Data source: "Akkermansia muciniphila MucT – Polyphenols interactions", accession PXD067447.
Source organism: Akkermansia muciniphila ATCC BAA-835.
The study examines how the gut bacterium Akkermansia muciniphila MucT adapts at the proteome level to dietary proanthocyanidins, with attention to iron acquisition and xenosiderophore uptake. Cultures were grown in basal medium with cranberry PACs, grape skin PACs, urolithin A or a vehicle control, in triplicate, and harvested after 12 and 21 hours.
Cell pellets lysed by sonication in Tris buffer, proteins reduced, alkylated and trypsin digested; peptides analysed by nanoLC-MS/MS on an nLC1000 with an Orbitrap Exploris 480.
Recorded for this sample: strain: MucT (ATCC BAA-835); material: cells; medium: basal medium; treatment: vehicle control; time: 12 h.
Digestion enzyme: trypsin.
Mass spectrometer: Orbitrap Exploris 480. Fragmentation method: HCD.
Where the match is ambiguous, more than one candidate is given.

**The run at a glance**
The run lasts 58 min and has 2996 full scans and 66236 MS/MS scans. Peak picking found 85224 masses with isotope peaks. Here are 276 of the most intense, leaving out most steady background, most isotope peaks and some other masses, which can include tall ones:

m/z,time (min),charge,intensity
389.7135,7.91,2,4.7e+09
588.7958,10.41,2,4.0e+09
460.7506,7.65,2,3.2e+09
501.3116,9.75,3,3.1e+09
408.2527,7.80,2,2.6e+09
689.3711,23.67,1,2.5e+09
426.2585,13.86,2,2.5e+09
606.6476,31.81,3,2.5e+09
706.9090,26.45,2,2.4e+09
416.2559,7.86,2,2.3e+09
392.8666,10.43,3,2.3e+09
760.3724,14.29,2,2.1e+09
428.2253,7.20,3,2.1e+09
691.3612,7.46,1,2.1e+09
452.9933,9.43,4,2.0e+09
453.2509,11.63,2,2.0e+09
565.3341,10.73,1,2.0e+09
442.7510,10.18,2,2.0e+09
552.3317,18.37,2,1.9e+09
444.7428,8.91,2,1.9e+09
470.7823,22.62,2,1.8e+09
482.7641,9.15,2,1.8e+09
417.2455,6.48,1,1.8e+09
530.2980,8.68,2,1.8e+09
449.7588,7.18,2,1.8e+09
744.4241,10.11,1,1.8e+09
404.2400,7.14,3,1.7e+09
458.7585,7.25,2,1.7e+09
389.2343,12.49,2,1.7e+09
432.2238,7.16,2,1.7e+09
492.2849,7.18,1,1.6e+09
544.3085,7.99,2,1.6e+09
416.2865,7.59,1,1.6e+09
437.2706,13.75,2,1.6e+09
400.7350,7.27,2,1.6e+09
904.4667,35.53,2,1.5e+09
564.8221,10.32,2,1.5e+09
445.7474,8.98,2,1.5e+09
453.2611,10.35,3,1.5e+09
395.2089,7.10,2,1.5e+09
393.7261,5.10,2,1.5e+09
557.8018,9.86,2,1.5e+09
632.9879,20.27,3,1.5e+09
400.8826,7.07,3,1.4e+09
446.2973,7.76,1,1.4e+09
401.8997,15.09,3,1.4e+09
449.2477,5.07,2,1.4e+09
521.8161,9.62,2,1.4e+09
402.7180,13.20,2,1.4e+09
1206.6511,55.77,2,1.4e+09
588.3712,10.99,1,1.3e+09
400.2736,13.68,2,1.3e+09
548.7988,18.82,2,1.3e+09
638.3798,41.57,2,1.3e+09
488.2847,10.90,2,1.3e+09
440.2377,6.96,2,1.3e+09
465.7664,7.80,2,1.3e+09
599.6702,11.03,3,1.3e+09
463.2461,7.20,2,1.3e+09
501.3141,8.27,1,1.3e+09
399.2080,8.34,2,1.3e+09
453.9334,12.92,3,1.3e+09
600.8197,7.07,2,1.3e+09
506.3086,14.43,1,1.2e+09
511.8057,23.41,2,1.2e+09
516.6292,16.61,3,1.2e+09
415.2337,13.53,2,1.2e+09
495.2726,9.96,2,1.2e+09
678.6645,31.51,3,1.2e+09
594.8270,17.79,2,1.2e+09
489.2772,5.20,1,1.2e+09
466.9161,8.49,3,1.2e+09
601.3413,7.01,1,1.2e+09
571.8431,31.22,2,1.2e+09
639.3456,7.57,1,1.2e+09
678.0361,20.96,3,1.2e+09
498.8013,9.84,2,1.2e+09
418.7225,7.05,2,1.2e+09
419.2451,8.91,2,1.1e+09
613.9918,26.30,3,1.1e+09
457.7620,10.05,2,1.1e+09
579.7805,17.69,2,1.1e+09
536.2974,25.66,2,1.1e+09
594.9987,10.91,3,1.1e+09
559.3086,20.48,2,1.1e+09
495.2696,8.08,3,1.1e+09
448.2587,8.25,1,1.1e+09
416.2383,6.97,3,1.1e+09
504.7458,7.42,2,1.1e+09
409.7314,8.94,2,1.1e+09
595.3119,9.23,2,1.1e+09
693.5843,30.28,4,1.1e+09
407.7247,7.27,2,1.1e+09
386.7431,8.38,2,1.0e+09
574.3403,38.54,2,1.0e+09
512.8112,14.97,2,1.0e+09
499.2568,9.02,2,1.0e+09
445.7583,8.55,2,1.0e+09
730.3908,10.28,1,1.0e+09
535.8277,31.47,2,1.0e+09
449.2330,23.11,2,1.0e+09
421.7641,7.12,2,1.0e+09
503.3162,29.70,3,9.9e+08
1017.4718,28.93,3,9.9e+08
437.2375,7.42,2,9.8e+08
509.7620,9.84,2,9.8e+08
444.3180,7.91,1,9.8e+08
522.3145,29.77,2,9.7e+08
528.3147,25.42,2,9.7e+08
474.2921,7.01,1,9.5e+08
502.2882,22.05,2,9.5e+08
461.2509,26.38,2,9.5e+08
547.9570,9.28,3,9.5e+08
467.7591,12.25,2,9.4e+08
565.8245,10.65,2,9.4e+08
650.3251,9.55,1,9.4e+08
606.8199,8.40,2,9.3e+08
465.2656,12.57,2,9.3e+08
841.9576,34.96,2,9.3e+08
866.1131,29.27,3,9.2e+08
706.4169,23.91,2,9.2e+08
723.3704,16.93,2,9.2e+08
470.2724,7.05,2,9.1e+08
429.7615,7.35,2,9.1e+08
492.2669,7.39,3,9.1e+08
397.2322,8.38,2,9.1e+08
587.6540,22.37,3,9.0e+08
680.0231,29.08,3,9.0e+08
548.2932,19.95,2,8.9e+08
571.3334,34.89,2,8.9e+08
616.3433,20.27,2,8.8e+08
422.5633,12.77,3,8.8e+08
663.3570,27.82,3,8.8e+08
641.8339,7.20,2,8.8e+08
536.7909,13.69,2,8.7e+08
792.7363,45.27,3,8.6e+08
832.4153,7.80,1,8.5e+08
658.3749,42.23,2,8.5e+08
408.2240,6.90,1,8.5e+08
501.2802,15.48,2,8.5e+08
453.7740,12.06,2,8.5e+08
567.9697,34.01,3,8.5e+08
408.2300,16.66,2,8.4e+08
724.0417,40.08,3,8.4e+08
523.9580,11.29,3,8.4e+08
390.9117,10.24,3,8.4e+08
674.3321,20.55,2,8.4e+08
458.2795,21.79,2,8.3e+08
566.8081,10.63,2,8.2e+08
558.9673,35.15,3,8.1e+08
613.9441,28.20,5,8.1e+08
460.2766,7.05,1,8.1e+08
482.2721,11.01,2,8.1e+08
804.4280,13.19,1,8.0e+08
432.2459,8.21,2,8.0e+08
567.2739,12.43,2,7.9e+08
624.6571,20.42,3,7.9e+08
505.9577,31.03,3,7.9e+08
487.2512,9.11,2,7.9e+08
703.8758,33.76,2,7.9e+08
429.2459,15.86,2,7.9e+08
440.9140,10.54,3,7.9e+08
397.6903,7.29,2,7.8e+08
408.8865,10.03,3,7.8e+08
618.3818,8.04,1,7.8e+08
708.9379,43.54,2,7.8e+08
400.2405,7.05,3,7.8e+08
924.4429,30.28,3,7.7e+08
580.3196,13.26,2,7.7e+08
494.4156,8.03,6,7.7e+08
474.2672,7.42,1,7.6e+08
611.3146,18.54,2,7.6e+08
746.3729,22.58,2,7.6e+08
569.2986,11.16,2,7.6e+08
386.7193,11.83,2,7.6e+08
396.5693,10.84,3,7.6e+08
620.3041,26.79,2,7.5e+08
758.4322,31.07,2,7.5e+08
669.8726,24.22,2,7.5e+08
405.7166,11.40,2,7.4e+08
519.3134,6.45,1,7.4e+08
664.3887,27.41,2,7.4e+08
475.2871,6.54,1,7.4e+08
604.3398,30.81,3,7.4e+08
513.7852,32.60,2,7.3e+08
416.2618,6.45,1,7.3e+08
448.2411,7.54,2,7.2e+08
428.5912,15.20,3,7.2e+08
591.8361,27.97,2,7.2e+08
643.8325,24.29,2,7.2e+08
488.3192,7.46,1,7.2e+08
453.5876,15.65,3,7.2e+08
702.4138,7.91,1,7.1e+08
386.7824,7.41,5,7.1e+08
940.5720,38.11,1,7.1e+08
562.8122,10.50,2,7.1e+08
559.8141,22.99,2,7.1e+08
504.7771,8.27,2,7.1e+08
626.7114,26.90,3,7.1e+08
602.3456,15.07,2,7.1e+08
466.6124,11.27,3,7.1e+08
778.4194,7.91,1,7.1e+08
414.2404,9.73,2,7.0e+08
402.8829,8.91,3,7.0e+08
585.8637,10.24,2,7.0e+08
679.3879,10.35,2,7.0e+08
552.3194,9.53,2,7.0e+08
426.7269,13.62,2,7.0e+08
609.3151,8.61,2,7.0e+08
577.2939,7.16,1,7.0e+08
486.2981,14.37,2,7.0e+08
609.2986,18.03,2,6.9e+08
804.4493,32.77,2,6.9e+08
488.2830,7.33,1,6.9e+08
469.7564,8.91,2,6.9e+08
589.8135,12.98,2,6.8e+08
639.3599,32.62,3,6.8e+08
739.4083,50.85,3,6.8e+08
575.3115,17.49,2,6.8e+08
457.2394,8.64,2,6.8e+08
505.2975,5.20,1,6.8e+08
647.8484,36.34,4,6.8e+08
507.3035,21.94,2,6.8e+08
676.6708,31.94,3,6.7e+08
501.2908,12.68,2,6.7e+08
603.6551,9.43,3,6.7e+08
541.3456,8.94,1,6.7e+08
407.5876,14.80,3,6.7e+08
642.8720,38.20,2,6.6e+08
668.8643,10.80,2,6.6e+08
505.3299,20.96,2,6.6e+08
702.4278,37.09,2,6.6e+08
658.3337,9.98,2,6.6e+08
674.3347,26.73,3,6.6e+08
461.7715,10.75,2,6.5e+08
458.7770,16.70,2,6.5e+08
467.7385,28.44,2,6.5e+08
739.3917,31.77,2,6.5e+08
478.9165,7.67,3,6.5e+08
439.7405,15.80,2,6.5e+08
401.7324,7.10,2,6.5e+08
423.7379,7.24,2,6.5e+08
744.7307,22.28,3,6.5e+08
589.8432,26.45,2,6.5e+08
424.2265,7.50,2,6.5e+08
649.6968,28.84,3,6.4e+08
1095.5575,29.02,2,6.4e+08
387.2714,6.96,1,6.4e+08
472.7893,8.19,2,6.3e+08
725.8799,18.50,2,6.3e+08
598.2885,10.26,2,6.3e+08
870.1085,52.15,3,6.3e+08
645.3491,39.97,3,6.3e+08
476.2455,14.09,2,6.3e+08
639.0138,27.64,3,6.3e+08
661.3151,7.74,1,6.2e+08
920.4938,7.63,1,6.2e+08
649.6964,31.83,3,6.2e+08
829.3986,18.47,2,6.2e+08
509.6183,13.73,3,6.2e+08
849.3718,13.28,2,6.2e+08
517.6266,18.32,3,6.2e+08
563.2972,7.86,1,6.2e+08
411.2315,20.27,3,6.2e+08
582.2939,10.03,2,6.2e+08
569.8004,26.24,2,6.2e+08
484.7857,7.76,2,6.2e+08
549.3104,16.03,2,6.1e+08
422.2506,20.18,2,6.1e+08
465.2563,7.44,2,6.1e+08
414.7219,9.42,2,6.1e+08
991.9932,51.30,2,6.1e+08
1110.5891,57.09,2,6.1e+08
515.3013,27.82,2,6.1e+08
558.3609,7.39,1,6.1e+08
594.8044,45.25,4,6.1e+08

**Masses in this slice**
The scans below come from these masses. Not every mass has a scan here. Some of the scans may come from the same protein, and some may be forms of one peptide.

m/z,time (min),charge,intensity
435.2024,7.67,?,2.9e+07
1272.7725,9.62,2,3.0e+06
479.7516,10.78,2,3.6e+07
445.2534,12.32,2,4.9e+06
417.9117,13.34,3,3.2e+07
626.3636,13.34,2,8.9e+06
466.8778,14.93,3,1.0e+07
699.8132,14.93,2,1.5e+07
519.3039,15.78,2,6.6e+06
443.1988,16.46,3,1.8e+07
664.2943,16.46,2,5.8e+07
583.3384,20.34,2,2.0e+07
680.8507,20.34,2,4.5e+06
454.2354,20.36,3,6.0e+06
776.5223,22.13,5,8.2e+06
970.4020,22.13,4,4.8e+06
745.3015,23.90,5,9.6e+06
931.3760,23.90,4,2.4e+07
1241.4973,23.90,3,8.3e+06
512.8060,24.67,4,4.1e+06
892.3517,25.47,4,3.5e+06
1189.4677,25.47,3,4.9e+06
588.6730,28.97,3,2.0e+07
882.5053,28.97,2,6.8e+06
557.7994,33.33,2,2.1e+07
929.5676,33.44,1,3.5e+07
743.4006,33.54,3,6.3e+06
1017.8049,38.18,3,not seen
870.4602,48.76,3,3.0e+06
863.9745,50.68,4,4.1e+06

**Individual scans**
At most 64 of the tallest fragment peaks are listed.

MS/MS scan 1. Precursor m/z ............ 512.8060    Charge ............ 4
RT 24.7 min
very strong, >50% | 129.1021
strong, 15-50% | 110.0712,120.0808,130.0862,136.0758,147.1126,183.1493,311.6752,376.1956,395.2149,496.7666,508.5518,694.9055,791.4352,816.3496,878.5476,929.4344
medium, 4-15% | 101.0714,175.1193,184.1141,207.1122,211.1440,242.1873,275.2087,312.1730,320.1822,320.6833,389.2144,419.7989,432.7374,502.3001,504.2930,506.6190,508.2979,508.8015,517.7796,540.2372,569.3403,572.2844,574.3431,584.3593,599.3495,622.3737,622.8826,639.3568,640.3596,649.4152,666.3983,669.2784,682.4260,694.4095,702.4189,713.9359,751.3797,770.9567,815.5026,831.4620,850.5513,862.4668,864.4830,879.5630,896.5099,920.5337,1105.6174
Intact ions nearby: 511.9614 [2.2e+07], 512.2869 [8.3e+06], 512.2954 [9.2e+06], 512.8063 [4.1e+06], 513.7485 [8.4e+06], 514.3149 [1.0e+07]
Possible sequences:
* RTHLNELQLKINEALKK [99%]
Protein: RNA polymerase, sigma-24 subunit, ECF subfamily (Amuc_0459, B2UNI5)
Labelled peaks: 147.11 -> y1, 275.21 -> y2, 702.42 -> y6, 815.50 -> y7, 649.42 -> y11^2, 713.94 -> y12^2, 770.96 -> y13^2, 395.21 -> b3, 508.30 -> b4, 311.68 -> b5^2, 751.38 -> b6, 376.20 -> b6^2, 432.74 -> b7^2, 496.77 -> b8^2, 1105.62 -> b9, 129.10 -> y1-18, 130.09 -> y1-17, 584.36 -> y10-17^2, 508.55 -> p-17^4, 101.07 -> Imm-Q, 110.07 -> Imm-H, 508.80 -> p-17^4 iso1

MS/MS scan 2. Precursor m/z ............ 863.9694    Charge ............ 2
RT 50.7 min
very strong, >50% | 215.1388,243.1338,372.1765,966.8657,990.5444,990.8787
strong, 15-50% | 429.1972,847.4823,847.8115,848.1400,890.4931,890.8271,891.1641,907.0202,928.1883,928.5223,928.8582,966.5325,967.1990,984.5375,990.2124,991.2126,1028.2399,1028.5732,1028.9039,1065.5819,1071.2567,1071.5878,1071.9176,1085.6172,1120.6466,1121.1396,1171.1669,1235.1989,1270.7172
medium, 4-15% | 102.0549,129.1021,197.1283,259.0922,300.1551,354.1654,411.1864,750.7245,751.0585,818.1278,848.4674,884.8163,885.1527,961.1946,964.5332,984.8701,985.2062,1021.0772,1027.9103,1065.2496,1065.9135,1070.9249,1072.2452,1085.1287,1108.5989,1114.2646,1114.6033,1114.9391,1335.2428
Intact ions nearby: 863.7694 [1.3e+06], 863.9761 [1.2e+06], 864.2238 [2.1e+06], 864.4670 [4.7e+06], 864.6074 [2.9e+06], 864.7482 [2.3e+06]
Possible sequences: unassigned

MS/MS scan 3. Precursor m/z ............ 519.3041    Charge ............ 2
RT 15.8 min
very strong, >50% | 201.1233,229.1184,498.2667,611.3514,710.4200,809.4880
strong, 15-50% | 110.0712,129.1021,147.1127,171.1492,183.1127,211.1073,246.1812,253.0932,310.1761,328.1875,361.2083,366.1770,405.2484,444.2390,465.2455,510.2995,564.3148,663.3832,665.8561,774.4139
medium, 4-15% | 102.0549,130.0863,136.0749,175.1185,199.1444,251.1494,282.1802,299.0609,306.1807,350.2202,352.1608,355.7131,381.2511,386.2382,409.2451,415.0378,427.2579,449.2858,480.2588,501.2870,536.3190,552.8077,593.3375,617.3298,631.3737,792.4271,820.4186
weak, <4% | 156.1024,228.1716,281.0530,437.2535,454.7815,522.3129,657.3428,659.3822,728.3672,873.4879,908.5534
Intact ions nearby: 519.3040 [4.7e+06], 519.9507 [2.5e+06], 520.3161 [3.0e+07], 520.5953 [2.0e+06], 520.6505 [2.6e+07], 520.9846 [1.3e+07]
Possible sequences:
* EVVVLHDVK [99%]
Protein: RNA polymerase, sigma-24 subunit, ECF subfamily (Amuc_0459, B2UNI5)
Labelled peaks: 147.11 -> y1, 246.18 -> y2, 361.21 -> y3, 498.27 -> y4, 611.35 -> y5, 306.18 -> y5^2, 710.42 -> y6, 355.71 -> y6^2, 809.49 -> y7, 405.25 -> y7^2, 908.55 -> y8, 454.78 -> y8^2, 229.12 -> b2, 328.19 -> b3, 427.26 -> b4, 792.43 -> b7, 129.10 -> y1-18, 130.09 -> y1-17, 228.17 -> y2-18, 480.26 -> y4-18, 593.34 -> y5-18, 211.11 -> b2-18, 310.18 -> b3-18, 409.25 -> b4-18, 659.38 -> b6-18, 774.41 -> b7-18, 873.49 -> b8-18, 102.05 -> a1, 201.12 -> a2, 510.30 -> p-18^2, 171.15 -> int VV-28, 199.14 -> int VV, 251.15 -> int LH, 253.09 -> int HD, 350.22 -> int VLH, 352.16 -> int HDV, 366.18 -> int LHD, 449.29 -> int VVLH, 465.25 -> int VLHD, 110.07 -> Imm-H

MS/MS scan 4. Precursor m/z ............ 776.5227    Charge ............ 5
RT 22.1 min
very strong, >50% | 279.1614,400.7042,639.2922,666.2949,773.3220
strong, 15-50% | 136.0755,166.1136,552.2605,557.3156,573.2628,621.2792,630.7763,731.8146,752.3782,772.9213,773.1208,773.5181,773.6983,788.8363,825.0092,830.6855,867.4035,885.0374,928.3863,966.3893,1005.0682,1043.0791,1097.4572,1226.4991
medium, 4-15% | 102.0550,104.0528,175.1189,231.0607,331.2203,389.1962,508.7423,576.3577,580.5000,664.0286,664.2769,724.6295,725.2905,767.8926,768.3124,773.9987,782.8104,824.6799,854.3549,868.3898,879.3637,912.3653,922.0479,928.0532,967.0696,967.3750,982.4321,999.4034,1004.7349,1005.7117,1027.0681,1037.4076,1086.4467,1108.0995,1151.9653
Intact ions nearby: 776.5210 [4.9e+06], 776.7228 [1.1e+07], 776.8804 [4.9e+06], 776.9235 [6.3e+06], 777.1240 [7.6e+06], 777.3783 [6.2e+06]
Possible sequences:
* RMTYSLDDDEYGDHTEKDMNMADETDGADPERR [99%]
Protein: RNA polymerase, sigma-24 subunit, ECF subfamily (Amuc_0459, B2UNI5)
Labelled peaks: 175.12 -> y1, 331.22 -> y2, 166.11 -> y2^2, 557.32 -> y4, 279.16 -> y4^2, 400.70 -> y7^2, 508.74 -> y9^2, 573.26 -> y10^2, 630.78 -> y11^2, 666.29 -> y12^2, 731.81 -> y13^2, 788.84 -> y14^2, 854.35 -> y15^2, 830.69 -> y22^3, 885.04 -> y23^3, 928.05 -> y24^3, 966.39 -> y25^3, 1004.73 -> y26^3, 1043.08 -> y27^3, 389.20 -> b3, 552.26 -> b4, 639.29 -> b5, 752.38 -> b6, 867.40 -> b7, 982.43 -> b8, 1097.46 -> b9, 1226.50 -> b10, 1086.45 -> b18^2, 724.63 -> b18^3, 1151.97 -> b19^2, 768.31 -> b19^3, 1027.07 -> b26^3, 1108.10 -> b29^3, 621.28 -> b5-18, 772.92 -> p-18^5, 773.12 -> p-17^5, 231.06 -> int DD, 102.06 -> Imm-E, 104.05 -> Imm-M, 136.08 -> Imm-Y, 773.32 -> p-17^5 iso1, 773.52 -> p-17^5 iso2, 928.39 -> y24^3 iso1, 1005.07 -> y26^3 iso1

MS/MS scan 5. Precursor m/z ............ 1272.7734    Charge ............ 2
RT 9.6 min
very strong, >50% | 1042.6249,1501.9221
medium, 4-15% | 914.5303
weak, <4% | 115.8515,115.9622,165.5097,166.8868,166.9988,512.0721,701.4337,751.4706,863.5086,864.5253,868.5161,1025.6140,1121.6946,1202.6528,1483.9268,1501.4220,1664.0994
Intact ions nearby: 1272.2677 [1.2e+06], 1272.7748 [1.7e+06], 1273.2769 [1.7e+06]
Possible sequences: unknown

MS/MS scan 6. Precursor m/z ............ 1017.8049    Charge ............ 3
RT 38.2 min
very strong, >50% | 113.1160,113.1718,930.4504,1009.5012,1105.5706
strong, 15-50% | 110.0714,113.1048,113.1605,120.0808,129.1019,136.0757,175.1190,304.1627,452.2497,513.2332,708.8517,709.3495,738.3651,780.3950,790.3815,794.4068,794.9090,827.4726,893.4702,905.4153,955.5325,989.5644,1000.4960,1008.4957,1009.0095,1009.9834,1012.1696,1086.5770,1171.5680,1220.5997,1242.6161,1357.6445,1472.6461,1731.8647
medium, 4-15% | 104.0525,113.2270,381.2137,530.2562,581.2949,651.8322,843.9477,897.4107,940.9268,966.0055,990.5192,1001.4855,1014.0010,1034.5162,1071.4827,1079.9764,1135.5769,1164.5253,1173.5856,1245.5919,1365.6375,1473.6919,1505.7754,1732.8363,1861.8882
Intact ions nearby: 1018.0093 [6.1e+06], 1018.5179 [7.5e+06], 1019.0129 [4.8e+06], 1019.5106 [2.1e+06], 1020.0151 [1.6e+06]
Possible sequences:
* KLHATLYQMTDNYDDAYDIAQEAFSK [99%]
Protein: RNA polymerase, sigma-24 subunit, ECF subfamily (Amuc_0459, B2UNI5)
Labelled peaks: 381.21 -> y3, 452.25 -> y4, 581.29 -> y5, 709.35 -> y6, 780.40 -> y7, 893.47 -> y8, 1008.50 -> y9, 1171.57 -> y10, 1242.62 -> y11, 1357.64 -> y12, 1472.65 -> y13, 827.47 -> b7, 955.53 -> b8, 1086.58 -> b9, 651.83 -> b11^2, 708.85 -> b12^2, 790.38 -> b13^2, 905.42 -> b15^2, 940.93 -> b16^2, 1079.98 -> b18^2, 129.10 -> y1-18, 104.05 -> Imm-M, 110.07 -> Imm-H, 120.08 -> Imm-F, 136.08 -> Imm-Y

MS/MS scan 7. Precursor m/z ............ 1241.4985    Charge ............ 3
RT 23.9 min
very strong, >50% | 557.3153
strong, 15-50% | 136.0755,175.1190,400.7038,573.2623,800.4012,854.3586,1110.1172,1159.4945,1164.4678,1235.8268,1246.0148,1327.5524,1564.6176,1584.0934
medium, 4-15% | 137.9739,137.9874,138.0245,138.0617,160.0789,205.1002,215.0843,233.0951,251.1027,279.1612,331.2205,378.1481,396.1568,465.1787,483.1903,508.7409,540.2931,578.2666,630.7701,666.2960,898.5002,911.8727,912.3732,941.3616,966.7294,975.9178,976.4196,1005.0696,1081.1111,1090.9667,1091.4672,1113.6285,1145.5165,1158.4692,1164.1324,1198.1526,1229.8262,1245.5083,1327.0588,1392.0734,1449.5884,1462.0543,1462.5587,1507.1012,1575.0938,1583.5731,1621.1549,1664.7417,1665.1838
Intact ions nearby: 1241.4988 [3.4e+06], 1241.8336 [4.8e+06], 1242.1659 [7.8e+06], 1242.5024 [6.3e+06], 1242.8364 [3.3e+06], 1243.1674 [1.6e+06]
Compared with scan 4, the neutral mass is about 156.10 Da lighter. Shared peaks include that scan's y4, y4^2, y7^2, y9^2, y10^2, y11^2, y12^2 and y15^2. Shifted by that mass: scan 4's b3 to 233.10 (b2 here), b4 to 396.16 (b3 here), b5 to 483.19 (b4 here), b9 to 941.36 (b8 here).
Possible sequences:
* MTYSLDDDEYGDHTEKDMNMADETDGADPERR [99%]
Protein: RNA polymerase, sigma-24 subunit, ECF subfamily (Amuc_0459, B2UNI5)
Labelled peaks: 175.12 -> y1, 331.22 -> y2, 557.32 -> y4, 279.16 -> y4^2, 800.40 -> y7, 400.70 -> y7^2, 508.74 -> y9^2, 1145.52 -> y10, 573.26 -> y10^2, 630.77 -> y11^2, 666.30 -> y12^2, 854.36 -> y15^2, 911.87 -> y16^2, 975.92 -> y17^2, 1090.97 -> y19^2, 1159.49 -> y20^2, 1245.51 -> y22^2, 1327.06 -> y23^2, 1164.13 -> y30^3, 233.10 -> b2, 396.16 -> b3, 483.19 -> b4, 941.36 -> b8, 1462.05 -> b25^2, 1583.57 -> b28^2, 540.29 -> y4-17, 215.08 -> b2-18, 378.15 -> b3-18, 465.18 -> b4-18, 578.27 -> b5-18, 205.10 -> a2, 1235.83 -> p-17^3, 251.10 -> int YS, 136.08 -> Imm-Y, 912.37 -> y16^2 iso1, 976.42 -> y17^2 iso1, 1091.47 -> y19^2 iso1, 1246.01 -> y22^2 iso1, 1327.55 -> y23^2 iso1, 1462.56 -> b25^2 iso1

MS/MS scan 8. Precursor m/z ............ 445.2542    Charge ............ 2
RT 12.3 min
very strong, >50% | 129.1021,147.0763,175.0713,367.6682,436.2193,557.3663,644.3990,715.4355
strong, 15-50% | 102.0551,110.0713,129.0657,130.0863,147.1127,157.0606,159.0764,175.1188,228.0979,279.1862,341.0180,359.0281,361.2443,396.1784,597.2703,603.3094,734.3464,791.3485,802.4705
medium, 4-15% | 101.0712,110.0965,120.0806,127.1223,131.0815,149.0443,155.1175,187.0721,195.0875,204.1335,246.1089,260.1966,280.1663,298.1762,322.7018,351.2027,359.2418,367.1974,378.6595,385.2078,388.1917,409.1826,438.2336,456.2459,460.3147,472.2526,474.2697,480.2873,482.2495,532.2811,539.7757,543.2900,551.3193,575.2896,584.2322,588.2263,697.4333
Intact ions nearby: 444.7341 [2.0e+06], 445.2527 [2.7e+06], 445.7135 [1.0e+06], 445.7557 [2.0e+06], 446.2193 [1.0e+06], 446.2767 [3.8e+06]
Possible sequences:
* SSASPVTIK [99%]
Protein: OmpA/MotB domain protein (Amuc_1512, B2ULE6)
Labelled peaks: 147.11 -> y1, 260.20 -> y2, 361.24 -> y3, 460.31 -> y4, 557.37 -> y5, 279.19 -> y5^2, 644.40 -> y6, 322.70 -> y6^2, 715.44 -> y7, 802.47 -> y8, 175.07 -> b2, 246.11 -> b3, 129.10 -> y1-18, 130.09 -> y1-17, 157.06 -> b2-18, 228.10 -> b3-18, 147.08 -> a2, 131.08 -> int SA-28, 159.08 -> int SA, 280.17 -> int PVT-18, 298.18 -> int PVT, 385.21 -> int SPVT
Likely also present: VGHDMFGK/2 at m/z 445.71, with 204.13 -> y2, 351.20 -> y3, 409.18 -> b4, 597.27 -> y5, 791.35 -> y7

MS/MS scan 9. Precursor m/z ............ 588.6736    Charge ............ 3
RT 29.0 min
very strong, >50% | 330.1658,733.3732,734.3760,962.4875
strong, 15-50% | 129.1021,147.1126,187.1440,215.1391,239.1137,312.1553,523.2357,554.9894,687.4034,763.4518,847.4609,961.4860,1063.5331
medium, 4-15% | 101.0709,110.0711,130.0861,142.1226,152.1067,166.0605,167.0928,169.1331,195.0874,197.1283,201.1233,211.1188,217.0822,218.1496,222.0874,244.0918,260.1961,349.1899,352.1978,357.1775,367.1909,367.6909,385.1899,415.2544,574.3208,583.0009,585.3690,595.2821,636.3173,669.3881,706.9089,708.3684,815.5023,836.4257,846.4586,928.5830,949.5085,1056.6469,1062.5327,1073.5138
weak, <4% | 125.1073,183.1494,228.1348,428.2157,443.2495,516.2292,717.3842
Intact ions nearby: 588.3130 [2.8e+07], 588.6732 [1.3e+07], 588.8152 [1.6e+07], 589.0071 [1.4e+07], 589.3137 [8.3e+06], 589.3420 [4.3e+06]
Possible sequences:
* THLNELQLKINEALK [99%]
Protein: RNA polymerase, sigma-24 subunit, ECF subfamily (Amuc_0459, B2UNI5)
Labelled peaks: 147.11 -> y1, 260.20 -> y2, 574.32 -> y5, 687.40 -> y6, 815.50 -> y7, 928.58 -> y8, 1056.65 -> y9, 585.37 -> y10^2, 706.91 -> y12^2, 763.45 -> y13^2, 554.99 -> y14^3, 239.11 -> b2, 352.20 -> b3, 595.28 -> b5, 708.37 -> b6, 836.43 -> b7, 949.51 -> b8, 717.38 -> b12^2, 129.10 -> y1-18, 130.09 -> y1-17, 443.25 -> y4-17, 669.39 -> y6-18, 211.12 -> a2, 583.00 -> p-17^3, 357.18 -> int LNE, 428.22 -> int INEA, 101.07 -> Imm-Q, 110.07 -> Imm-H

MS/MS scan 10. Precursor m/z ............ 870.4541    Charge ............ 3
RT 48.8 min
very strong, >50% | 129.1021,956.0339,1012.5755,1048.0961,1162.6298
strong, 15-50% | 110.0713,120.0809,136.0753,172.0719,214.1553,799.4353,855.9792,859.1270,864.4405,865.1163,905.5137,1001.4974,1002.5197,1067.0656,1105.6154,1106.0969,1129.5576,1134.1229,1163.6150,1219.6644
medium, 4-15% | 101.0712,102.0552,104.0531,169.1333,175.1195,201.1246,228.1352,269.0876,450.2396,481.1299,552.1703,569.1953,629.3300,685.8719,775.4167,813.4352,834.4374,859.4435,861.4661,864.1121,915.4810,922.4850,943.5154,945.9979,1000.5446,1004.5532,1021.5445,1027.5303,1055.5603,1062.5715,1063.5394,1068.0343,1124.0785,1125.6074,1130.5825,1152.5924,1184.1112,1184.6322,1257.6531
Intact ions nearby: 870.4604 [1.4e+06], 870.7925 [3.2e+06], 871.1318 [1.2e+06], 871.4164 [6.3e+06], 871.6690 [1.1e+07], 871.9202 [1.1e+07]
Possible sequences:
* GNNGGDALTVLNILKQHGWEIGFR [90%]
Protein: ADP-dependent (S)-NAD(P)H-hydrate dehydratase (nnrD, B2URH2)
Labelled peaks: 175.12 -> y1, 864.44 -> y7, 1001.50 -> y8, 1129.56 -> y9, 1257.65 -> y10, 629.33 -> y10^2, 685.87 -> y11^2, 799.44 -> y13^2, 855.98 -> y14^2, 905.51 -> y15^2, 956.03 -> y16^2, 1012.58 -> y17^2, 1048.10 -> y18^2, 1105.62 -> y19^2, 1134.12 -> y20^2, 1162.63 -> y21^2, 1219.66 -> y22^2, 813.44 -> y22^3, 172.07 -> b2, 1125.61 -> y20-17^2, 269.09 -> b3-17, 569.20 -> b7-17, 201.12 -> int TV, 228.14 -> int LN, 101.07 -> Imm-Q, 102.06 -> Imm-E, 110.07 -> Imm-H, 120.08 -> Imm-F

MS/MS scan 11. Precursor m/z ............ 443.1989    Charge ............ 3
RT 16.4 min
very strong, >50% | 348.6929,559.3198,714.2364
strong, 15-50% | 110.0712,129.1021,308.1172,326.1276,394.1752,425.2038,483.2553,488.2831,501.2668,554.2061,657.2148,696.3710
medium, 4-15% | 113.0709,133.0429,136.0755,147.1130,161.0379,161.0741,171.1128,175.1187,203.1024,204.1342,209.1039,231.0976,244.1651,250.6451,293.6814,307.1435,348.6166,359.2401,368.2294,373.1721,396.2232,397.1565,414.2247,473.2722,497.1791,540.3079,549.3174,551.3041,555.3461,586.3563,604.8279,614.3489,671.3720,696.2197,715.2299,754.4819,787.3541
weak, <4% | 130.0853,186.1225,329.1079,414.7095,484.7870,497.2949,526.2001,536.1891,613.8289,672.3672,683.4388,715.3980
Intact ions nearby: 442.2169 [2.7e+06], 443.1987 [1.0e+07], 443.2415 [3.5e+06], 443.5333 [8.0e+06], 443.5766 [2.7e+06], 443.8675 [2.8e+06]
Possible sequences:
* KLGDSLGCGCSCGK [99%]
Protein: Glyceraldehyde-3-phosphate dehydrogenase (Amuc_1417, B2UKW7)
Labelled peaks: 147.11 -> y1, 204.13 -> y2, 307.14 -> y3, 394.18 -> y4, 497.18 -> y5, 554.21 -> y6, 657.21 -> y7, 329.11 -> y7^2, 714.24 -> y8, 501.27 -> b5, 614.35 -> b6, 671.37 -> b7, 129.10 -> y1-18, 130.09 -> y1-17, 186.12 -> y2-18, 696.22 -> y8-18, 348.62 -> y8-18^2, 396.22 -> b4-18, 483.26 -> b5-18, 473.27 -> a5, 586.36 -> a6, 373.17 -> int LGDS

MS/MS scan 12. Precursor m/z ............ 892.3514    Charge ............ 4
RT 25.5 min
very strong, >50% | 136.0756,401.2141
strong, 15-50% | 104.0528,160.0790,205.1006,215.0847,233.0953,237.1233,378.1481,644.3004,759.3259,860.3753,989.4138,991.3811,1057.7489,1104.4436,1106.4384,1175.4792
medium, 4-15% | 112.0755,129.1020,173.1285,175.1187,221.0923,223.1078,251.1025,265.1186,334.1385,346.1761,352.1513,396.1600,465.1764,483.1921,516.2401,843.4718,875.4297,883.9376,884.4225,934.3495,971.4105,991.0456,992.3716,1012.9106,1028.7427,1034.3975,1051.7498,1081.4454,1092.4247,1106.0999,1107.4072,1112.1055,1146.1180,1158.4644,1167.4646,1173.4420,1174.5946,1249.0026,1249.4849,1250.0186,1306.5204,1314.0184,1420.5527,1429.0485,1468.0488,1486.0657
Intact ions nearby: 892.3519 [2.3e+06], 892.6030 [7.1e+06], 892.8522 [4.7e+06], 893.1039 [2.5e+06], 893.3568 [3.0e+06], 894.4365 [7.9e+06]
Against scan 7, this peptide measures about 156.10 Da lighter. Recurring here: scan 7's b2, b3, b4 and y1. Moved by the same mass, divided by the ion's charge: scan 7's y4 to 401.21 (y3 here), y7 to 644.30 (y6 here), y10 to 989.41 (y9 here), y19^2 to 1012.91 (y18^2 here), y20^2 to 1081.45 (y19^2 here).
Possible sequences:
* MTYSLDDDEYGDHTEKDMNMADETDGADPER [99%]
Protein: RNA polymerase, sigma-24 subunit, ECF subfamily (Amuc_0459, B2UNI5)
Labelled peaks: 175.12 -> y1, 401.21 -> y3, 516.24 -> y4, 644.30 -> y6, 759.33 -> y7, 860.38 -> y8, 989.41 -> y9, 1104.44 -> y10, 1175.48 -> y11, 1306.52 -> y12, 1420.55 -> y13, 1012.91 -> y18^2, 1081.45 -> y19^2, 1167.46 -> y21^2, 1249.00 -> y22^2, 1486.07 -> y26^2, 991.05 -> y26^3, 1028.74 -> y27^3, 1057.75 -> y28^3, 1112.11 -> y29^3, 233.10 -> b2, 396.16 -> b3, 483.19 -> b4, 971.41 -> y9-18, 1158.46 -> y11-17, 215.08 -> b2-18, 378.15 -> b3-18, 465.18 -> b4-18, 205.10 -> a2, 221.09 -> int YG, 223.11 -> int YS-28, 237.12 -> int TY-28, 251.10 -> int YS, 265.12 -> int TY, 334.14 -> int TYS-18, 352.15 -> int TYS, 104.05 -> Imm-M, 136.08 -> Imm-Y

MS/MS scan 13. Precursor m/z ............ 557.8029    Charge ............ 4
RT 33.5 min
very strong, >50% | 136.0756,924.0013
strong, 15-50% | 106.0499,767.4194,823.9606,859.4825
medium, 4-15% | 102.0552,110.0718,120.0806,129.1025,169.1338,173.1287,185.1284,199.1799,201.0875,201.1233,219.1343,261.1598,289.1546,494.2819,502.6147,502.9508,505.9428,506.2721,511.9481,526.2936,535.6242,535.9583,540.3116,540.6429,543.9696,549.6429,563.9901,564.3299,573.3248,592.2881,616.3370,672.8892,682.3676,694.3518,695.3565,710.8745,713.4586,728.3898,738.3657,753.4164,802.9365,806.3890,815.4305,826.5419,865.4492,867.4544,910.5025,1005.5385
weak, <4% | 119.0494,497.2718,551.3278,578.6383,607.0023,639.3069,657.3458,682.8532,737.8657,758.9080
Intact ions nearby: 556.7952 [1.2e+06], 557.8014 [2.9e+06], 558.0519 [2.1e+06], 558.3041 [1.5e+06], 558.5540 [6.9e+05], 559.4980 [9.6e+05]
Possible sequences:
* SRLHYAHKELQGLLAEYLS [99%]
Protein: RNA polymerase, sigma-24 subunit, ECF subfamily (Amuc_0459, B2UNI5)
Labelled peaks: 106.05 -> y1, 219.13 -> y2, 695.36 -> y6, 494.28 -> b4, 657.35 -> b5, 728.39 -> b6, 865.45 -> b7, 289.15 -> b7^3, 497.27 -> b8^2, 682.37 -> b11^2, 710.87 -> b12^2, 767.42 -> b13^2, 511.95 -> b13^3, 823.96 -> b14^2, 549.64 -> b14^3, 859.48 -> b15^2, 573.32 -> b15^3, 924.00 -> b16^2, 616.34 -> b16^3, 1005.54 -> b17^2, 201.12 -> y2-18, 758.91 -> b13-17^2, 185.13 -> int LA, 201.09 -> int AE, 102.06 -> Imm-E, 110.07 -> Imm-H, 136.08 -> Imm-Y

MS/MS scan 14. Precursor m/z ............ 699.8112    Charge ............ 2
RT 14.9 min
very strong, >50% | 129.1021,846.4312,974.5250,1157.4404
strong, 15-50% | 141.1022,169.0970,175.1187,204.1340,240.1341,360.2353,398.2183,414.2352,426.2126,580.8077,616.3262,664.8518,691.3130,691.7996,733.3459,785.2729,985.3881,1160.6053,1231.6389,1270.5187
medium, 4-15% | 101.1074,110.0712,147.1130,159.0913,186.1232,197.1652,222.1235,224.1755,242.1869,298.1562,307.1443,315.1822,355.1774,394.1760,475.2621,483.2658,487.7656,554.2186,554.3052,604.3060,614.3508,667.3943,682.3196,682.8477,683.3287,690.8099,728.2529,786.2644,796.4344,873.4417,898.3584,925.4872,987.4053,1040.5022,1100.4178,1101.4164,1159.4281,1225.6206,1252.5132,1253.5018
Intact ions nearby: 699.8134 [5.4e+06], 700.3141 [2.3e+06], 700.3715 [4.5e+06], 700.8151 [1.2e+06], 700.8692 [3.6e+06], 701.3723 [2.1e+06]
Relative to scan 11, the neutral mass is about 71.03 Da heavier. Recurring here: that scan's b6, y1, y2, y3 and y4. Moved by the same mass: scan 11's y7 to 728.25, y8 to 785.27.
Possible sequences:
* KLGDSLGC[+71.0371]GCSCGK [70%]
Protein: Glyceraldehyde-3-phosphate dehydrogenase (Amuc_1417, B2UKW7), if the peptide is right
Labelled peaks: 147.11 -> y1, 204.13 -> y2, 307.14 -> y3, 394.18 -> y4, 728.25 -> y7, 785.27 -> y8, 898.36 -> y9, 985.39 -> y10, 1100.42 -> y11, 1157.44 -> y12, 1270.52 -> y13, 242.19 -> b2, 414.24 -> b4, 614.35 -> b6, 1252.51 -> b13, 129.10 -> y1-18, 186.12 -> y2-18, 1253.50 -> y13-17, 224.18 -> b2-18, 101.11 -> a1, 690.81 -> p-18^2, 1101.42 -> y11 iso1

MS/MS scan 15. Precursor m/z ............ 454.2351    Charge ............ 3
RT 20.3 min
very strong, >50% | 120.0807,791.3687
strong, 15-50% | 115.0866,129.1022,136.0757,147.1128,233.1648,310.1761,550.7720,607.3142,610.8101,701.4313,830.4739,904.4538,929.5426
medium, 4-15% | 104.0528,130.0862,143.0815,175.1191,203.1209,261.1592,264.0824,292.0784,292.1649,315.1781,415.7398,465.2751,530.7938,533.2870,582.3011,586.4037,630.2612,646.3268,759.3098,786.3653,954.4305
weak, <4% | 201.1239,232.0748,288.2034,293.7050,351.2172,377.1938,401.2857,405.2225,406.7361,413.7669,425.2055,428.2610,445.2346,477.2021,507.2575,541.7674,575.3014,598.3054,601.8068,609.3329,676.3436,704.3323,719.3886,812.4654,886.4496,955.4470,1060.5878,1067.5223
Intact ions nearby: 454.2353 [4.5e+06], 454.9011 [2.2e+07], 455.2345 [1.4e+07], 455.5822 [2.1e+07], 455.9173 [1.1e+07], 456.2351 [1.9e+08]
Possible sequences:
* FLSARPYTDYK [99%]
Protein: ADP-dependent (S)-NAD(P)H-hydrate dehydratase (nnrD, B2URH2)
Labelled peaks: 147.11 -> y1, 310.18 -> y2, 425.21 -> y3, 786.37 -> y6, 507.26 -> y8^2, 550.77 -> y9^2, 607.31 -> y10^2, 261.16 -> b2, 129.10 -> y1-18, 130.09 -> y1-17, 292.16 -> y2-18, 541.77 -> y9-18^2, 598.31 -> y10-18^2, 233.16 -> a2, 201.12 -> int LS, 315.18 -> int SAR, 428.26 -> int LSAR, 120.08 -> Imm-F, 136.08 -> Imm-Y
Likely also present: AAGCMVEDGKILR/3 at m/z 454.90, with 143.08 -> b2, 175.12 -> y1, 288.20 -> y2, 401.29 -> y3, 586.40 -> y5, 701.43 -> y6, 830.47 -> y7, 929.54 -> y8, 1060.59 -> y9

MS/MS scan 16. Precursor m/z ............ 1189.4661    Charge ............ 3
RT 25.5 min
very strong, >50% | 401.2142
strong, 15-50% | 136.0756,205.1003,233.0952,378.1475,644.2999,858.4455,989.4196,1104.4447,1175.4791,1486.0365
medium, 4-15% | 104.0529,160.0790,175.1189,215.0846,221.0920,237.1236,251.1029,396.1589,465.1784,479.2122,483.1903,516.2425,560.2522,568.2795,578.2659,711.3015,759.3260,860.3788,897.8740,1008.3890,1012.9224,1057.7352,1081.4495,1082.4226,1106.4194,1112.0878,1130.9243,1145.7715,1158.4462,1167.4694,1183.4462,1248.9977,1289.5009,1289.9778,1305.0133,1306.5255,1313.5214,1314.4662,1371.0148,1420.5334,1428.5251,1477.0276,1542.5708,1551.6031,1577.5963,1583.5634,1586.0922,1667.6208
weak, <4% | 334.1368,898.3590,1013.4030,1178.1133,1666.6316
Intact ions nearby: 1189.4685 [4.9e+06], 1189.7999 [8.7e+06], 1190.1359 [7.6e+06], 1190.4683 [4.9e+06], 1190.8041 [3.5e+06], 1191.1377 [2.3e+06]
The same neutral mass as scan 12, in a different charge state and at about the same time. The peaks in common include scan 12's y10, y11, y12, y18^2, y19^2, y21^2, y22^2 and y26^2.
Possible sequences:
* MTYSLDDDEYGDHTEKDMNMADETDGADPER [99%]
Protein: RNA polymerase, sigma-24 subunit, ECF subfamily (Amuc_0459, B2UNI5)
Labelled peaks: 175.12 -> y1, 401.21 -> y3, 516.24 -> y4, 644.30 -> y6, 759.33 -> y7, 860.38 -> y8, 989.42 -> y9, 1104.44 -> y10, 1175.48 -> y11, 1306.53 -> y12, 1551.60 -> y14, 1666.63 -> y15, 897.87 -> y16^2, 1012.92 -> y18^2, 1081.45 -> y19^2, 1167.47 -> y21^2, 1249.00 -> y22^2, 1313.52 -> y23^2, 1371.01 -> y24^2, 1428.53 -> y25^2, 1486.04 -> y26^2, 1586.09 -> y28^2, 1667.62 -> y29^2, 233.10 -> b2, 396.16 -> b3, 483.19 -> b4, 711.30 -> b6, 1542.57 -> b13, 1008.39 -> b17^2, 1130.92 -> b19^2, 1289.50 -> b22^2, 1583.56 -> b28^2, 1158.45 -> y11-17, 1305.01 -> y23-17^2, 1577.60 -> y28-17^2, 215.08 -> b2-18, 378.15 -> b3-18, 465.18 -> b4-18, 578.27 -> b5-18, 205.10 -> a2, 1183.45 -> p-18^3, 221.09 -> int YG, 251.10 -> int YS, 479.21 -> int YSLD, 104.05 -> Imm-M, 136.08 -> Imm-Y

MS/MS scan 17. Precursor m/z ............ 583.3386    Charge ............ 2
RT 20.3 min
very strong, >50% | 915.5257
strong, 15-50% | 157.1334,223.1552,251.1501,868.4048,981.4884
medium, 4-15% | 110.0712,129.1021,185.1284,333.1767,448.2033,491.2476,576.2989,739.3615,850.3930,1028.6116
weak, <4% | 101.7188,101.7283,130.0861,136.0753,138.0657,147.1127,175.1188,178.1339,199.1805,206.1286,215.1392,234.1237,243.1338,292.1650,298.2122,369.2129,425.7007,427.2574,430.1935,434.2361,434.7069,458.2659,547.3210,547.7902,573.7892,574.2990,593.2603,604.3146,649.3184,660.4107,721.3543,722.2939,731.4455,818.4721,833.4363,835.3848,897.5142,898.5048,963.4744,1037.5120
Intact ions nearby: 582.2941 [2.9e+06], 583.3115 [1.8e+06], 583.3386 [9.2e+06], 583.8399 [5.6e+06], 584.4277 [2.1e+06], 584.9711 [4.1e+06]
Possible sequences:
* HLPSAILSTAR [99%]
Protein: ADP-dependent (S)-NAD(P)H-hydrate dehydratase (nnrD, B2URH2)
Labelled peaks: 175.12 -> y1, 434.24 -> y4, 547.32 -> y5, 660.41 -> y6, 731.45 -> y7, 818.47 -> y8, 915.53 -> y9, 458.27 -> y9^2, 1028.61 -> y10, 251.15 -> b2, 897.51 -> y9-18, 898.50 -> y9-17, 223.16 -> a2, 157.13 -> int AI-28, 185.13 -> int AI, 298.21 -> int AIL, 369.21 -> int LPSA, 110.07 -> Imm-H

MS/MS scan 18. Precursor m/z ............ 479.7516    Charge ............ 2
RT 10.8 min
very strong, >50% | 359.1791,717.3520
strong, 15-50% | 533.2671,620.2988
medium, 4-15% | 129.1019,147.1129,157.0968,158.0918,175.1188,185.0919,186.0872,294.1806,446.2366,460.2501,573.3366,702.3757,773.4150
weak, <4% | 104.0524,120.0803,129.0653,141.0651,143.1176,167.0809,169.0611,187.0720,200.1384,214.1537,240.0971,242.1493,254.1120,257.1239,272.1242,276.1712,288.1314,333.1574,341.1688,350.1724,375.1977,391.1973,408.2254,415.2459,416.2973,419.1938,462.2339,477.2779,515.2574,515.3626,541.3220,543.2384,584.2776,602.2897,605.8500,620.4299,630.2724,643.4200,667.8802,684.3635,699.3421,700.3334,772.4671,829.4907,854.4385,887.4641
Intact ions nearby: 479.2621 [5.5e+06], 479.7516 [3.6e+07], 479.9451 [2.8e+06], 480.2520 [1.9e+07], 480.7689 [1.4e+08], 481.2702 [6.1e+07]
Possible sequences:
* AGIPSSAAER [99%]
Protein: OmpA/MotB domain protein (Amuc_1512, B2ULE6)
Labelled peaks: 175.12 -> y1, 375.20 -> y3, 446.24 -> y4, 533.27 -> y5, 620.30 -> y6, 717.35 -> y7, 359.18 -> y7^2, 887.46 -> y9, 129.07 -> b2, 242.15 -> b3, 158.09 -> y1-17, 515.26 -> y5-18, 602.29 -> y6-18, 699.34 -> y7-18, 350.17 -> y7-18^2, 408.23 -> b5-18, 214.15 -> a3, 157.10 -> int PS-28, 167.08 -> int PS-18, 185.09 -> int PS, 254.11 -> int PSS-18, 272.12 -> int PSS, 543.24 -> int PSSAAE

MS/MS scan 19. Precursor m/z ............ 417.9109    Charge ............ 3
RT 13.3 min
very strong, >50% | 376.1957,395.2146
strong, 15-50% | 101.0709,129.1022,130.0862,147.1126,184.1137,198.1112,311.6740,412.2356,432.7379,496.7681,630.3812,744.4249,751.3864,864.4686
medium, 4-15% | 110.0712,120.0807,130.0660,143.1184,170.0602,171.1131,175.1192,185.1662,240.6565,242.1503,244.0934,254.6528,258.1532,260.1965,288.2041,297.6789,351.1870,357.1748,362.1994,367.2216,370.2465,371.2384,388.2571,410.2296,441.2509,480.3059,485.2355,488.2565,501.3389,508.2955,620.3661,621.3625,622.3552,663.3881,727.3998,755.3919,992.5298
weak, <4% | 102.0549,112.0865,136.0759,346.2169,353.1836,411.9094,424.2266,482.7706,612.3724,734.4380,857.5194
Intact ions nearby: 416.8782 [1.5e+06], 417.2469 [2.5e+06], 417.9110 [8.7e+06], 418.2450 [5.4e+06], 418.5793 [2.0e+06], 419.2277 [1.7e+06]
Against scan 1, the neutral mass is about 796.48 Da lighter. Shared peaks include scan 1's b3, b4, b5^2, b6, b6^2, b7^2, b8^2 and y1.
Possible sequences:
* RTHLNELQLK [99%]
Protein: RNA polymerase, sigma-24 subunit, ECF subfamily (Amuc_0459, B2UNI5)
Labelled peaks: 147.11 -> y1, 260.20 -> y2, 388.26 -> y3, 501.34 -> y4, 630.38 -> y5, 744.42 -> y6, 258.15 -> b2, 395.21 -> b3, 198.11 -> b3^2, 508.30 -> b4, 254.65 -> b4^2, 311.67 -> b5^2, 751.39 -> b6, 376.20 -> b6^2, 864.47 -> b7, 432.74 -> b7^2, 992.53 -> b8, 496.77 -> b8^2, 129.10 -> y1-18, 130.09 -> y1-17, 370.25 -> y3-18, 612.37 -> y5-18, 727.40 -> y6-17, 424.23 -> b7-17^2, 488.26 -> b8-17^2, 367.22 -> a3, 480.31 -> a4, 411.91 -> p-18^3, 412.24 -> p-17^3, 242.15 -> int LQ, 244.09 -> int NE, 357.17 -> int LNE, 485.24 -> int NELQ, 101.07 -> Imm-Q, 102.05 -> Imm-E, 110.07 -> Imm-H, 112.09 -> Imm-R-17

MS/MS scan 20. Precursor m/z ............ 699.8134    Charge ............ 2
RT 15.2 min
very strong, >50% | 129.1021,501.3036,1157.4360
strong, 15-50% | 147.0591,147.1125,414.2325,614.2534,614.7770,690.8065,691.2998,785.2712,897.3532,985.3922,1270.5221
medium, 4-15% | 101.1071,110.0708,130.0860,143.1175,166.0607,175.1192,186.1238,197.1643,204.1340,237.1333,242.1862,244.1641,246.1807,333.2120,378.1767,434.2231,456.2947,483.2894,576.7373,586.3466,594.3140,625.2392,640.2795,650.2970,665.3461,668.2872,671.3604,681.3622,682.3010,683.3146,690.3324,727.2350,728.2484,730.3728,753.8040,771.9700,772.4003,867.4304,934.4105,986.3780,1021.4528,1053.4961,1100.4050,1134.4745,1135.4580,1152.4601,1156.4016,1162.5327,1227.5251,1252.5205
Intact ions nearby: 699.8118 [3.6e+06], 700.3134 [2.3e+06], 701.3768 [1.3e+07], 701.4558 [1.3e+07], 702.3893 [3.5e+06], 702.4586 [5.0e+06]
Against scan 11, the neutral mass is about 71.04 Da heavier. Recurring here: that scan's b7, y1 and y2. Shifted by that mass: that scan's y3 to 378.18, y6 to 625.24, y7 to 728.25, y8 to 785.27.
Possible sequences:
* KLGDSLGCGCSC[+71.0371]GK [90%]
Protein: Glyceraldehyde-3-phosphate dehydrogenase (Amuc_1417, B2UKW7)
Labelled peaks: 147.11 -> y1, 204.13 -> y2, 378.18 -> y3, 625.24 -> y6, 728.25 -> y7, 785.27 -> y8, 985.39 -> y10, 1100.41 -> y11, 1157.44 -> y12, 1270.52 -> y13, 242.19 -> b2, 414.23 -> b4, 671.36 -> b7, 934.41 -> b10, 1021.45 -> b11, 1252.52 -> b13, 129.10 -> y1-18, 130.09 -> y1-17, 186.12 -> y2-18, 101.11 -> a1, 690.81 -> p-18^2, 691.30 -> p-17^2

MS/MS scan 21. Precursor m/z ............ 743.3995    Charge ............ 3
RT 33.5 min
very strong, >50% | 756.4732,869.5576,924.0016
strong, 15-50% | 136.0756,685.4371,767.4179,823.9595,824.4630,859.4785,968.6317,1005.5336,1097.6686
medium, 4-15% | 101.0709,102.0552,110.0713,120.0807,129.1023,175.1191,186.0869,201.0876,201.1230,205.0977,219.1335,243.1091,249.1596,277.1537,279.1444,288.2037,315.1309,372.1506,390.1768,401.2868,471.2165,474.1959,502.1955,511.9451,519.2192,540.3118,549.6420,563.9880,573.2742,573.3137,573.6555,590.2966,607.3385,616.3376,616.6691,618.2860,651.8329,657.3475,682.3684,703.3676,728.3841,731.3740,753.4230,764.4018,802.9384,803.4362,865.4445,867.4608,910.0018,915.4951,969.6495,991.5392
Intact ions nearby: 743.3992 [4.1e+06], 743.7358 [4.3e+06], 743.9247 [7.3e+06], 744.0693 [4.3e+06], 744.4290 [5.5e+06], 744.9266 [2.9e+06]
The same neutral mass as scan 13, at another charge and at about the same time. The peaks in common include that scan's b7, b11^2, b13^2, b14^2, b15^2, b16^2, b17^2 and y2.
Possible sequences:
* SRLHYAHKELQGLLAEYLS [99%]
Protein: RNA polymerase, sigma-24 subunit, ECF subfamily (Amuc_0459, B2UNI5)
Labelled peaks: 219.13 -> y2, 657.35 -> b5, 728.38 -> b6, 865.44 -> b7, 682.37 -> b11^2, 767.42 -> b13^2, 823.96 -> b14^2, 859.48 -> b15^2, 924.00 -> b16^2, 1005.53 -> b17^2, 201.12 -> y2-18, 915.50 -> b16-17^2, 101.07 -> Imm-Q, 102.06 -> Imm-E, 110.07 -> Imm-H, 136.08 -> Imm-Y, 824.46 -> b14^2 iso1
Likely also present: FGGQEVIAGNIIIR/2 at m/z 743.92, with 175.12 -> y1, 205.10 -> b2, 288.20 -> y2, 390.18 -> b4, 401.29 -> y3, 519.22 -> b5, 618.29 -> b6, 685.44 -> y6, 731.37 -> b7, 756.47 -> y7, 869.56 -> y8, 968.63 -> y9, 1097.67 -> y10

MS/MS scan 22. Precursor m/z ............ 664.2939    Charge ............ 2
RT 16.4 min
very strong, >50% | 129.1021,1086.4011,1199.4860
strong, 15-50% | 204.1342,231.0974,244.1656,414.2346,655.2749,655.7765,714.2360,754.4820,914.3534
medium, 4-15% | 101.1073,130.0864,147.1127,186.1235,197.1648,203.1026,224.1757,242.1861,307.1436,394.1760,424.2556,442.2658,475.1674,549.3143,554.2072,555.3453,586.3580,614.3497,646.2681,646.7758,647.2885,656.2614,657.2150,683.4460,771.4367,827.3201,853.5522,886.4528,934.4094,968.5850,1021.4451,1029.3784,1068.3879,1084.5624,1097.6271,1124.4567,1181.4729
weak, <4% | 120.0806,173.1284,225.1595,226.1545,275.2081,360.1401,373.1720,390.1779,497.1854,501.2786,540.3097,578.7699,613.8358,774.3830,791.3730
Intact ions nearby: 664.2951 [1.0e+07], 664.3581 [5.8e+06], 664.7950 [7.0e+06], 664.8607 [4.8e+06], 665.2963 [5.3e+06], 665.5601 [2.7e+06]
Same neutral mass as scan 11, at another charge and at about the same time. Shared peaks include scan 11's y1, y2, y3, y4, y5, y6, y7 and y8.
Possible sequences:
* KLGDSLGCGCSCGK [99%]
Protein: Glyceraldehyde-3-phosphate dehydrogenase (Amuc_1417, B2UKW7)
Labelled peaks: 147.11 -> y1, 204.13 -> y2, 307.14 -> y3, 394.18 -> y4, 497.19 -> y5, 554.21 -> y6, 657.22 -> y7, 714.24 -> y8, 827.32 -> y9, 914.35 -> y10, 1029.38 -> y11, 1086.40 -> y12, 1199.49 -> y13, 242.19 -> b2, 414.23 -> b4, 614.35 -> b6, 774.38 -> b8, 934.41 -> b10, 1021.45 -> b11, 1124.46 -> b12, 1181.47 -> b13, 129.10 -> y1-18, 130.09 -> y1-17, 186.12 -> y2-18, 1068.39 -> y12-18, 224.18 -> b2-18, 225.16 -> b2-17, 101.11 -> a1, 586.36 -> a6, 655.78 -> p-17^2, 373.17 -> int LGDS
Likely also present: TEEDVAKLPTPK/2 at m/z 664.36, with 231.10 -> b2, 244.17 -> y2, 360.14 -> b3, 442.27 -> y4, 475.17 -> b4, 683.45 -> y6, 754.48 -> y7, 853.55 -> y8, 886.45 -> b8, 1097.63 -> y10

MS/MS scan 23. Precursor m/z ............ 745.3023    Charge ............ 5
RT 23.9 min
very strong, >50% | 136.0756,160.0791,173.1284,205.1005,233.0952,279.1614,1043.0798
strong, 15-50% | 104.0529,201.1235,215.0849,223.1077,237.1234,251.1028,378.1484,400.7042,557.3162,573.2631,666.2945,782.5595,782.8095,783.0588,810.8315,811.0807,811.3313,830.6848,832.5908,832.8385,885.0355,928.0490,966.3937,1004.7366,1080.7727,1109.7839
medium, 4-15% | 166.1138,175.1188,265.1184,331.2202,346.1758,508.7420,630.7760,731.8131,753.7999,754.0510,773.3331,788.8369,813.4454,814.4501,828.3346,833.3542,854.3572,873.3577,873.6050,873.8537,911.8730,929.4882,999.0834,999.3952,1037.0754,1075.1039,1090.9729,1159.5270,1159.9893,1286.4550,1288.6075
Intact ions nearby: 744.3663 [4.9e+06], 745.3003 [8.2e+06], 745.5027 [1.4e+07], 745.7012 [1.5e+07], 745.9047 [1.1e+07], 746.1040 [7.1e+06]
The same neutral mass as scan 7, in a different charge state and at about the same time. Shared peaks include scan 7's y7^2, y9^2, y10^2, y11^2, y12^2, y15^2, y16^2 and y19^2.
Possible sequences:
* MTYSLDDDEYGDHTEKDMNMADETDGADPERR [99%]
Protein: RNA polymerase, sigma-24 subunit, ECF subfamily (Amuc_0459, B2UNI5)
Labelled peaks: 175.12 -> y1, 331.22 -> y2, 166.11 -> y2^2, 557.32 -> y4, 279.16 -> y4^2, 400.70 -> y7^2, 508.74 -> y9^2, 573.26 -> y10^2, 630.78 -> y11^2, 666.29 -> y12^2, 731.81 -> y13^2, 788.84 -> y14^2, 854.36 -> y15^2, 911.87 -> y16^2, 1090.97 -> y19^2, 773.33 -> y20^3, 830.68 -> y22^3, 885.04 -> y23^3, 928.05 -> y24^3, 966.39 -> y25^3, 1004.74 -> y26^3, 1043.08 -> y27^3, 1080.77 -> y28^3, 1109.78 -> y29^3, 233.10 -> b2, 215.08 -> b2-18, 378.15 -> b3-18, 999.40 -> b17-18^2, 205.10 -> a2, 173.13 -> int SL-28, 201.12 -> int SL, 223.11 -> int YS-28, 237.12 -> int TY-28, 251.10 -> int YS, 265.12 -> int TY, 104.05 -> Imm-M, 136.08 -> Imm-Y

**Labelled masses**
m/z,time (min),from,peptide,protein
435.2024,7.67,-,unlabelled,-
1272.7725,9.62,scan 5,unlabelled,-
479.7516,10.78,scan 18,AGIPSSAAER,OmpA/MotB domain protein (B2ULE6)
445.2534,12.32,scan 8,SSASPVTIK,OmpA/MotB domain protein (B2ULE6)
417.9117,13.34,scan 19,RTHLNELQLK,"RNA polymerase, sigma-24 subunit, ECF subfamily (B2UNI5)"
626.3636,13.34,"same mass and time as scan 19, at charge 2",RTHLNELQLK,"RNA polymerase, sigma-24 subunit, ECF subfamily (B2UNI5)"
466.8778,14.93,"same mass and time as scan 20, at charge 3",KLGDSLGCGCSC[+71.0371]GK,Glyceraldehyde-3-phosphate dehydrogenase (B2UKW7)
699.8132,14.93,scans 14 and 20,KLGDSLGCGCSC[+71.0371]GK,Glyceraldehyde-3-phosphate dehydrogenase (B2UKW7)
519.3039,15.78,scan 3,EVVVLHDVK,"RNA polymerase, sigma-24 subunit, ECF subfamily (B2UNI5)"
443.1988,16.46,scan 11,KLGDSLGCGCSCGK,Glyceraldehyde-3-phosphate dehydrogenase (B2UKW7)
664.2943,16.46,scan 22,KLGDSLGCGCSCGK,Glyceraldehyde-3-phosphate dehydrogenase (B2UKW7)
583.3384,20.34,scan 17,HLPSAILSTAR,nnrD
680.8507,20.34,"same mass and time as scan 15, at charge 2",FLSARPYTDYK,nnrD
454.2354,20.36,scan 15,FLSARPYTDYK,nnrD
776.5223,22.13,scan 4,RMTYSLDDDEYGDHTEKDMNMADETDGADPERR,"RNA polymerase, sigma-24 subunit, ECF subfamily (B2UNI5)"
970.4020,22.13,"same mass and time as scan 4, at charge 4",RMTYSLDDDEYGDHTEKDMNMADETDGADPERR,"RNA polymerase, sigma-24 subunit, ECF subfamily (B2UNI5)"
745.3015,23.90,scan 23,MTYSLDDDEYGDHTEKDMNMADETDGADPERR,"RNA polymerase, sigma-24 subunit, ECF subfamily (B2UNI5)"
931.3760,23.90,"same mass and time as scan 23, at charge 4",MTYSLDDDEYGDHTEKDMNMADETDGADPERR,"RNA polymerase, sigma-24 subunit, ECF subfamily (B2UNI5)"
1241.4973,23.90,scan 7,MTYSLDDDEYGDHTEKDMNMADETDGADPERR,"RNA polymerase, sigma-24 subunit, ECF subfamily (B2UNI5)"
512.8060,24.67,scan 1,RTHLNELQLKINEALKK,"RNA polymerase, sigma-24 subunit, ECF subfamily (B2UNI5)"
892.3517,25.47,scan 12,MTYSLDDDEYGDHTEKDMNMADETDGADPER,"RNA polymerase, sigma-24 subunit, ECF subfamily (B2UNI5)"
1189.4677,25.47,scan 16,MTYSLDDDEYGDHTEKDMNMADETDGADPER,"RNA polymerase, sigma-24 subunit, ECF subfamily (B2UNI5)"
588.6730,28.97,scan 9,THLNELQLKINEALK,"RNA polymerase, sigma-24 subunit, ECF subfamily (B2UNI5)"
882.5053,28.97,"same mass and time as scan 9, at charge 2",THLNELQLKINEALK,"RNA polymerase, sigma-24 subunit, ECF subfamily (B2UNI5)"
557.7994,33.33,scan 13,SRLHYAHKELQGLLAEYLS,"RNA polymerase, sigma-24 subunit, ECF subfamily (B2UNI5)"
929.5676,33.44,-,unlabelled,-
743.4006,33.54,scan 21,SRLHYAHKELQGLLAEYLS,"RNA polymerase, sigma-24 subunit, ECF subfamily (B2UNI5)"
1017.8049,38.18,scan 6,KLHATLYQMTDNYDDAYDIAQEAFSK,"RNA polymerase, sigma-24 subunit, ECF subfamily (B2UNI5)"
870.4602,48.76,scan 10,GNNGGDALTVLNILKQHGWEIGFR,nnrD
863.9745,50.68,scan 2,unlabelled,-

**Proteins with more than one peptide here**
- Scans 1, 3, 4, 6, 7, 9, 12, 13, 16, 19, 21 and 23: 9 peptides of RNA polymerase, sigma-24 subunit, ECF subfamily (Amuc_0459, B2UNI5). These scans cover residues 37-62, 98-146, 153-161 and 181-199 of its 199 residues.
- Scans 8 and 18: 2 peptides of OmpA/MotB domain protein (Amuc_1512, B2ULE6). These scans cover residues 179-187 and 389-398 of its 478 residues.
- Scans 10, 15 and 17: 3 peptides of ADP-dependent (S)-NAD(P)H-hydrate dehydratase (nnrD, B2URH2). These scans cover residues 55-78, 229-239 and 483-493 of its 496 residues.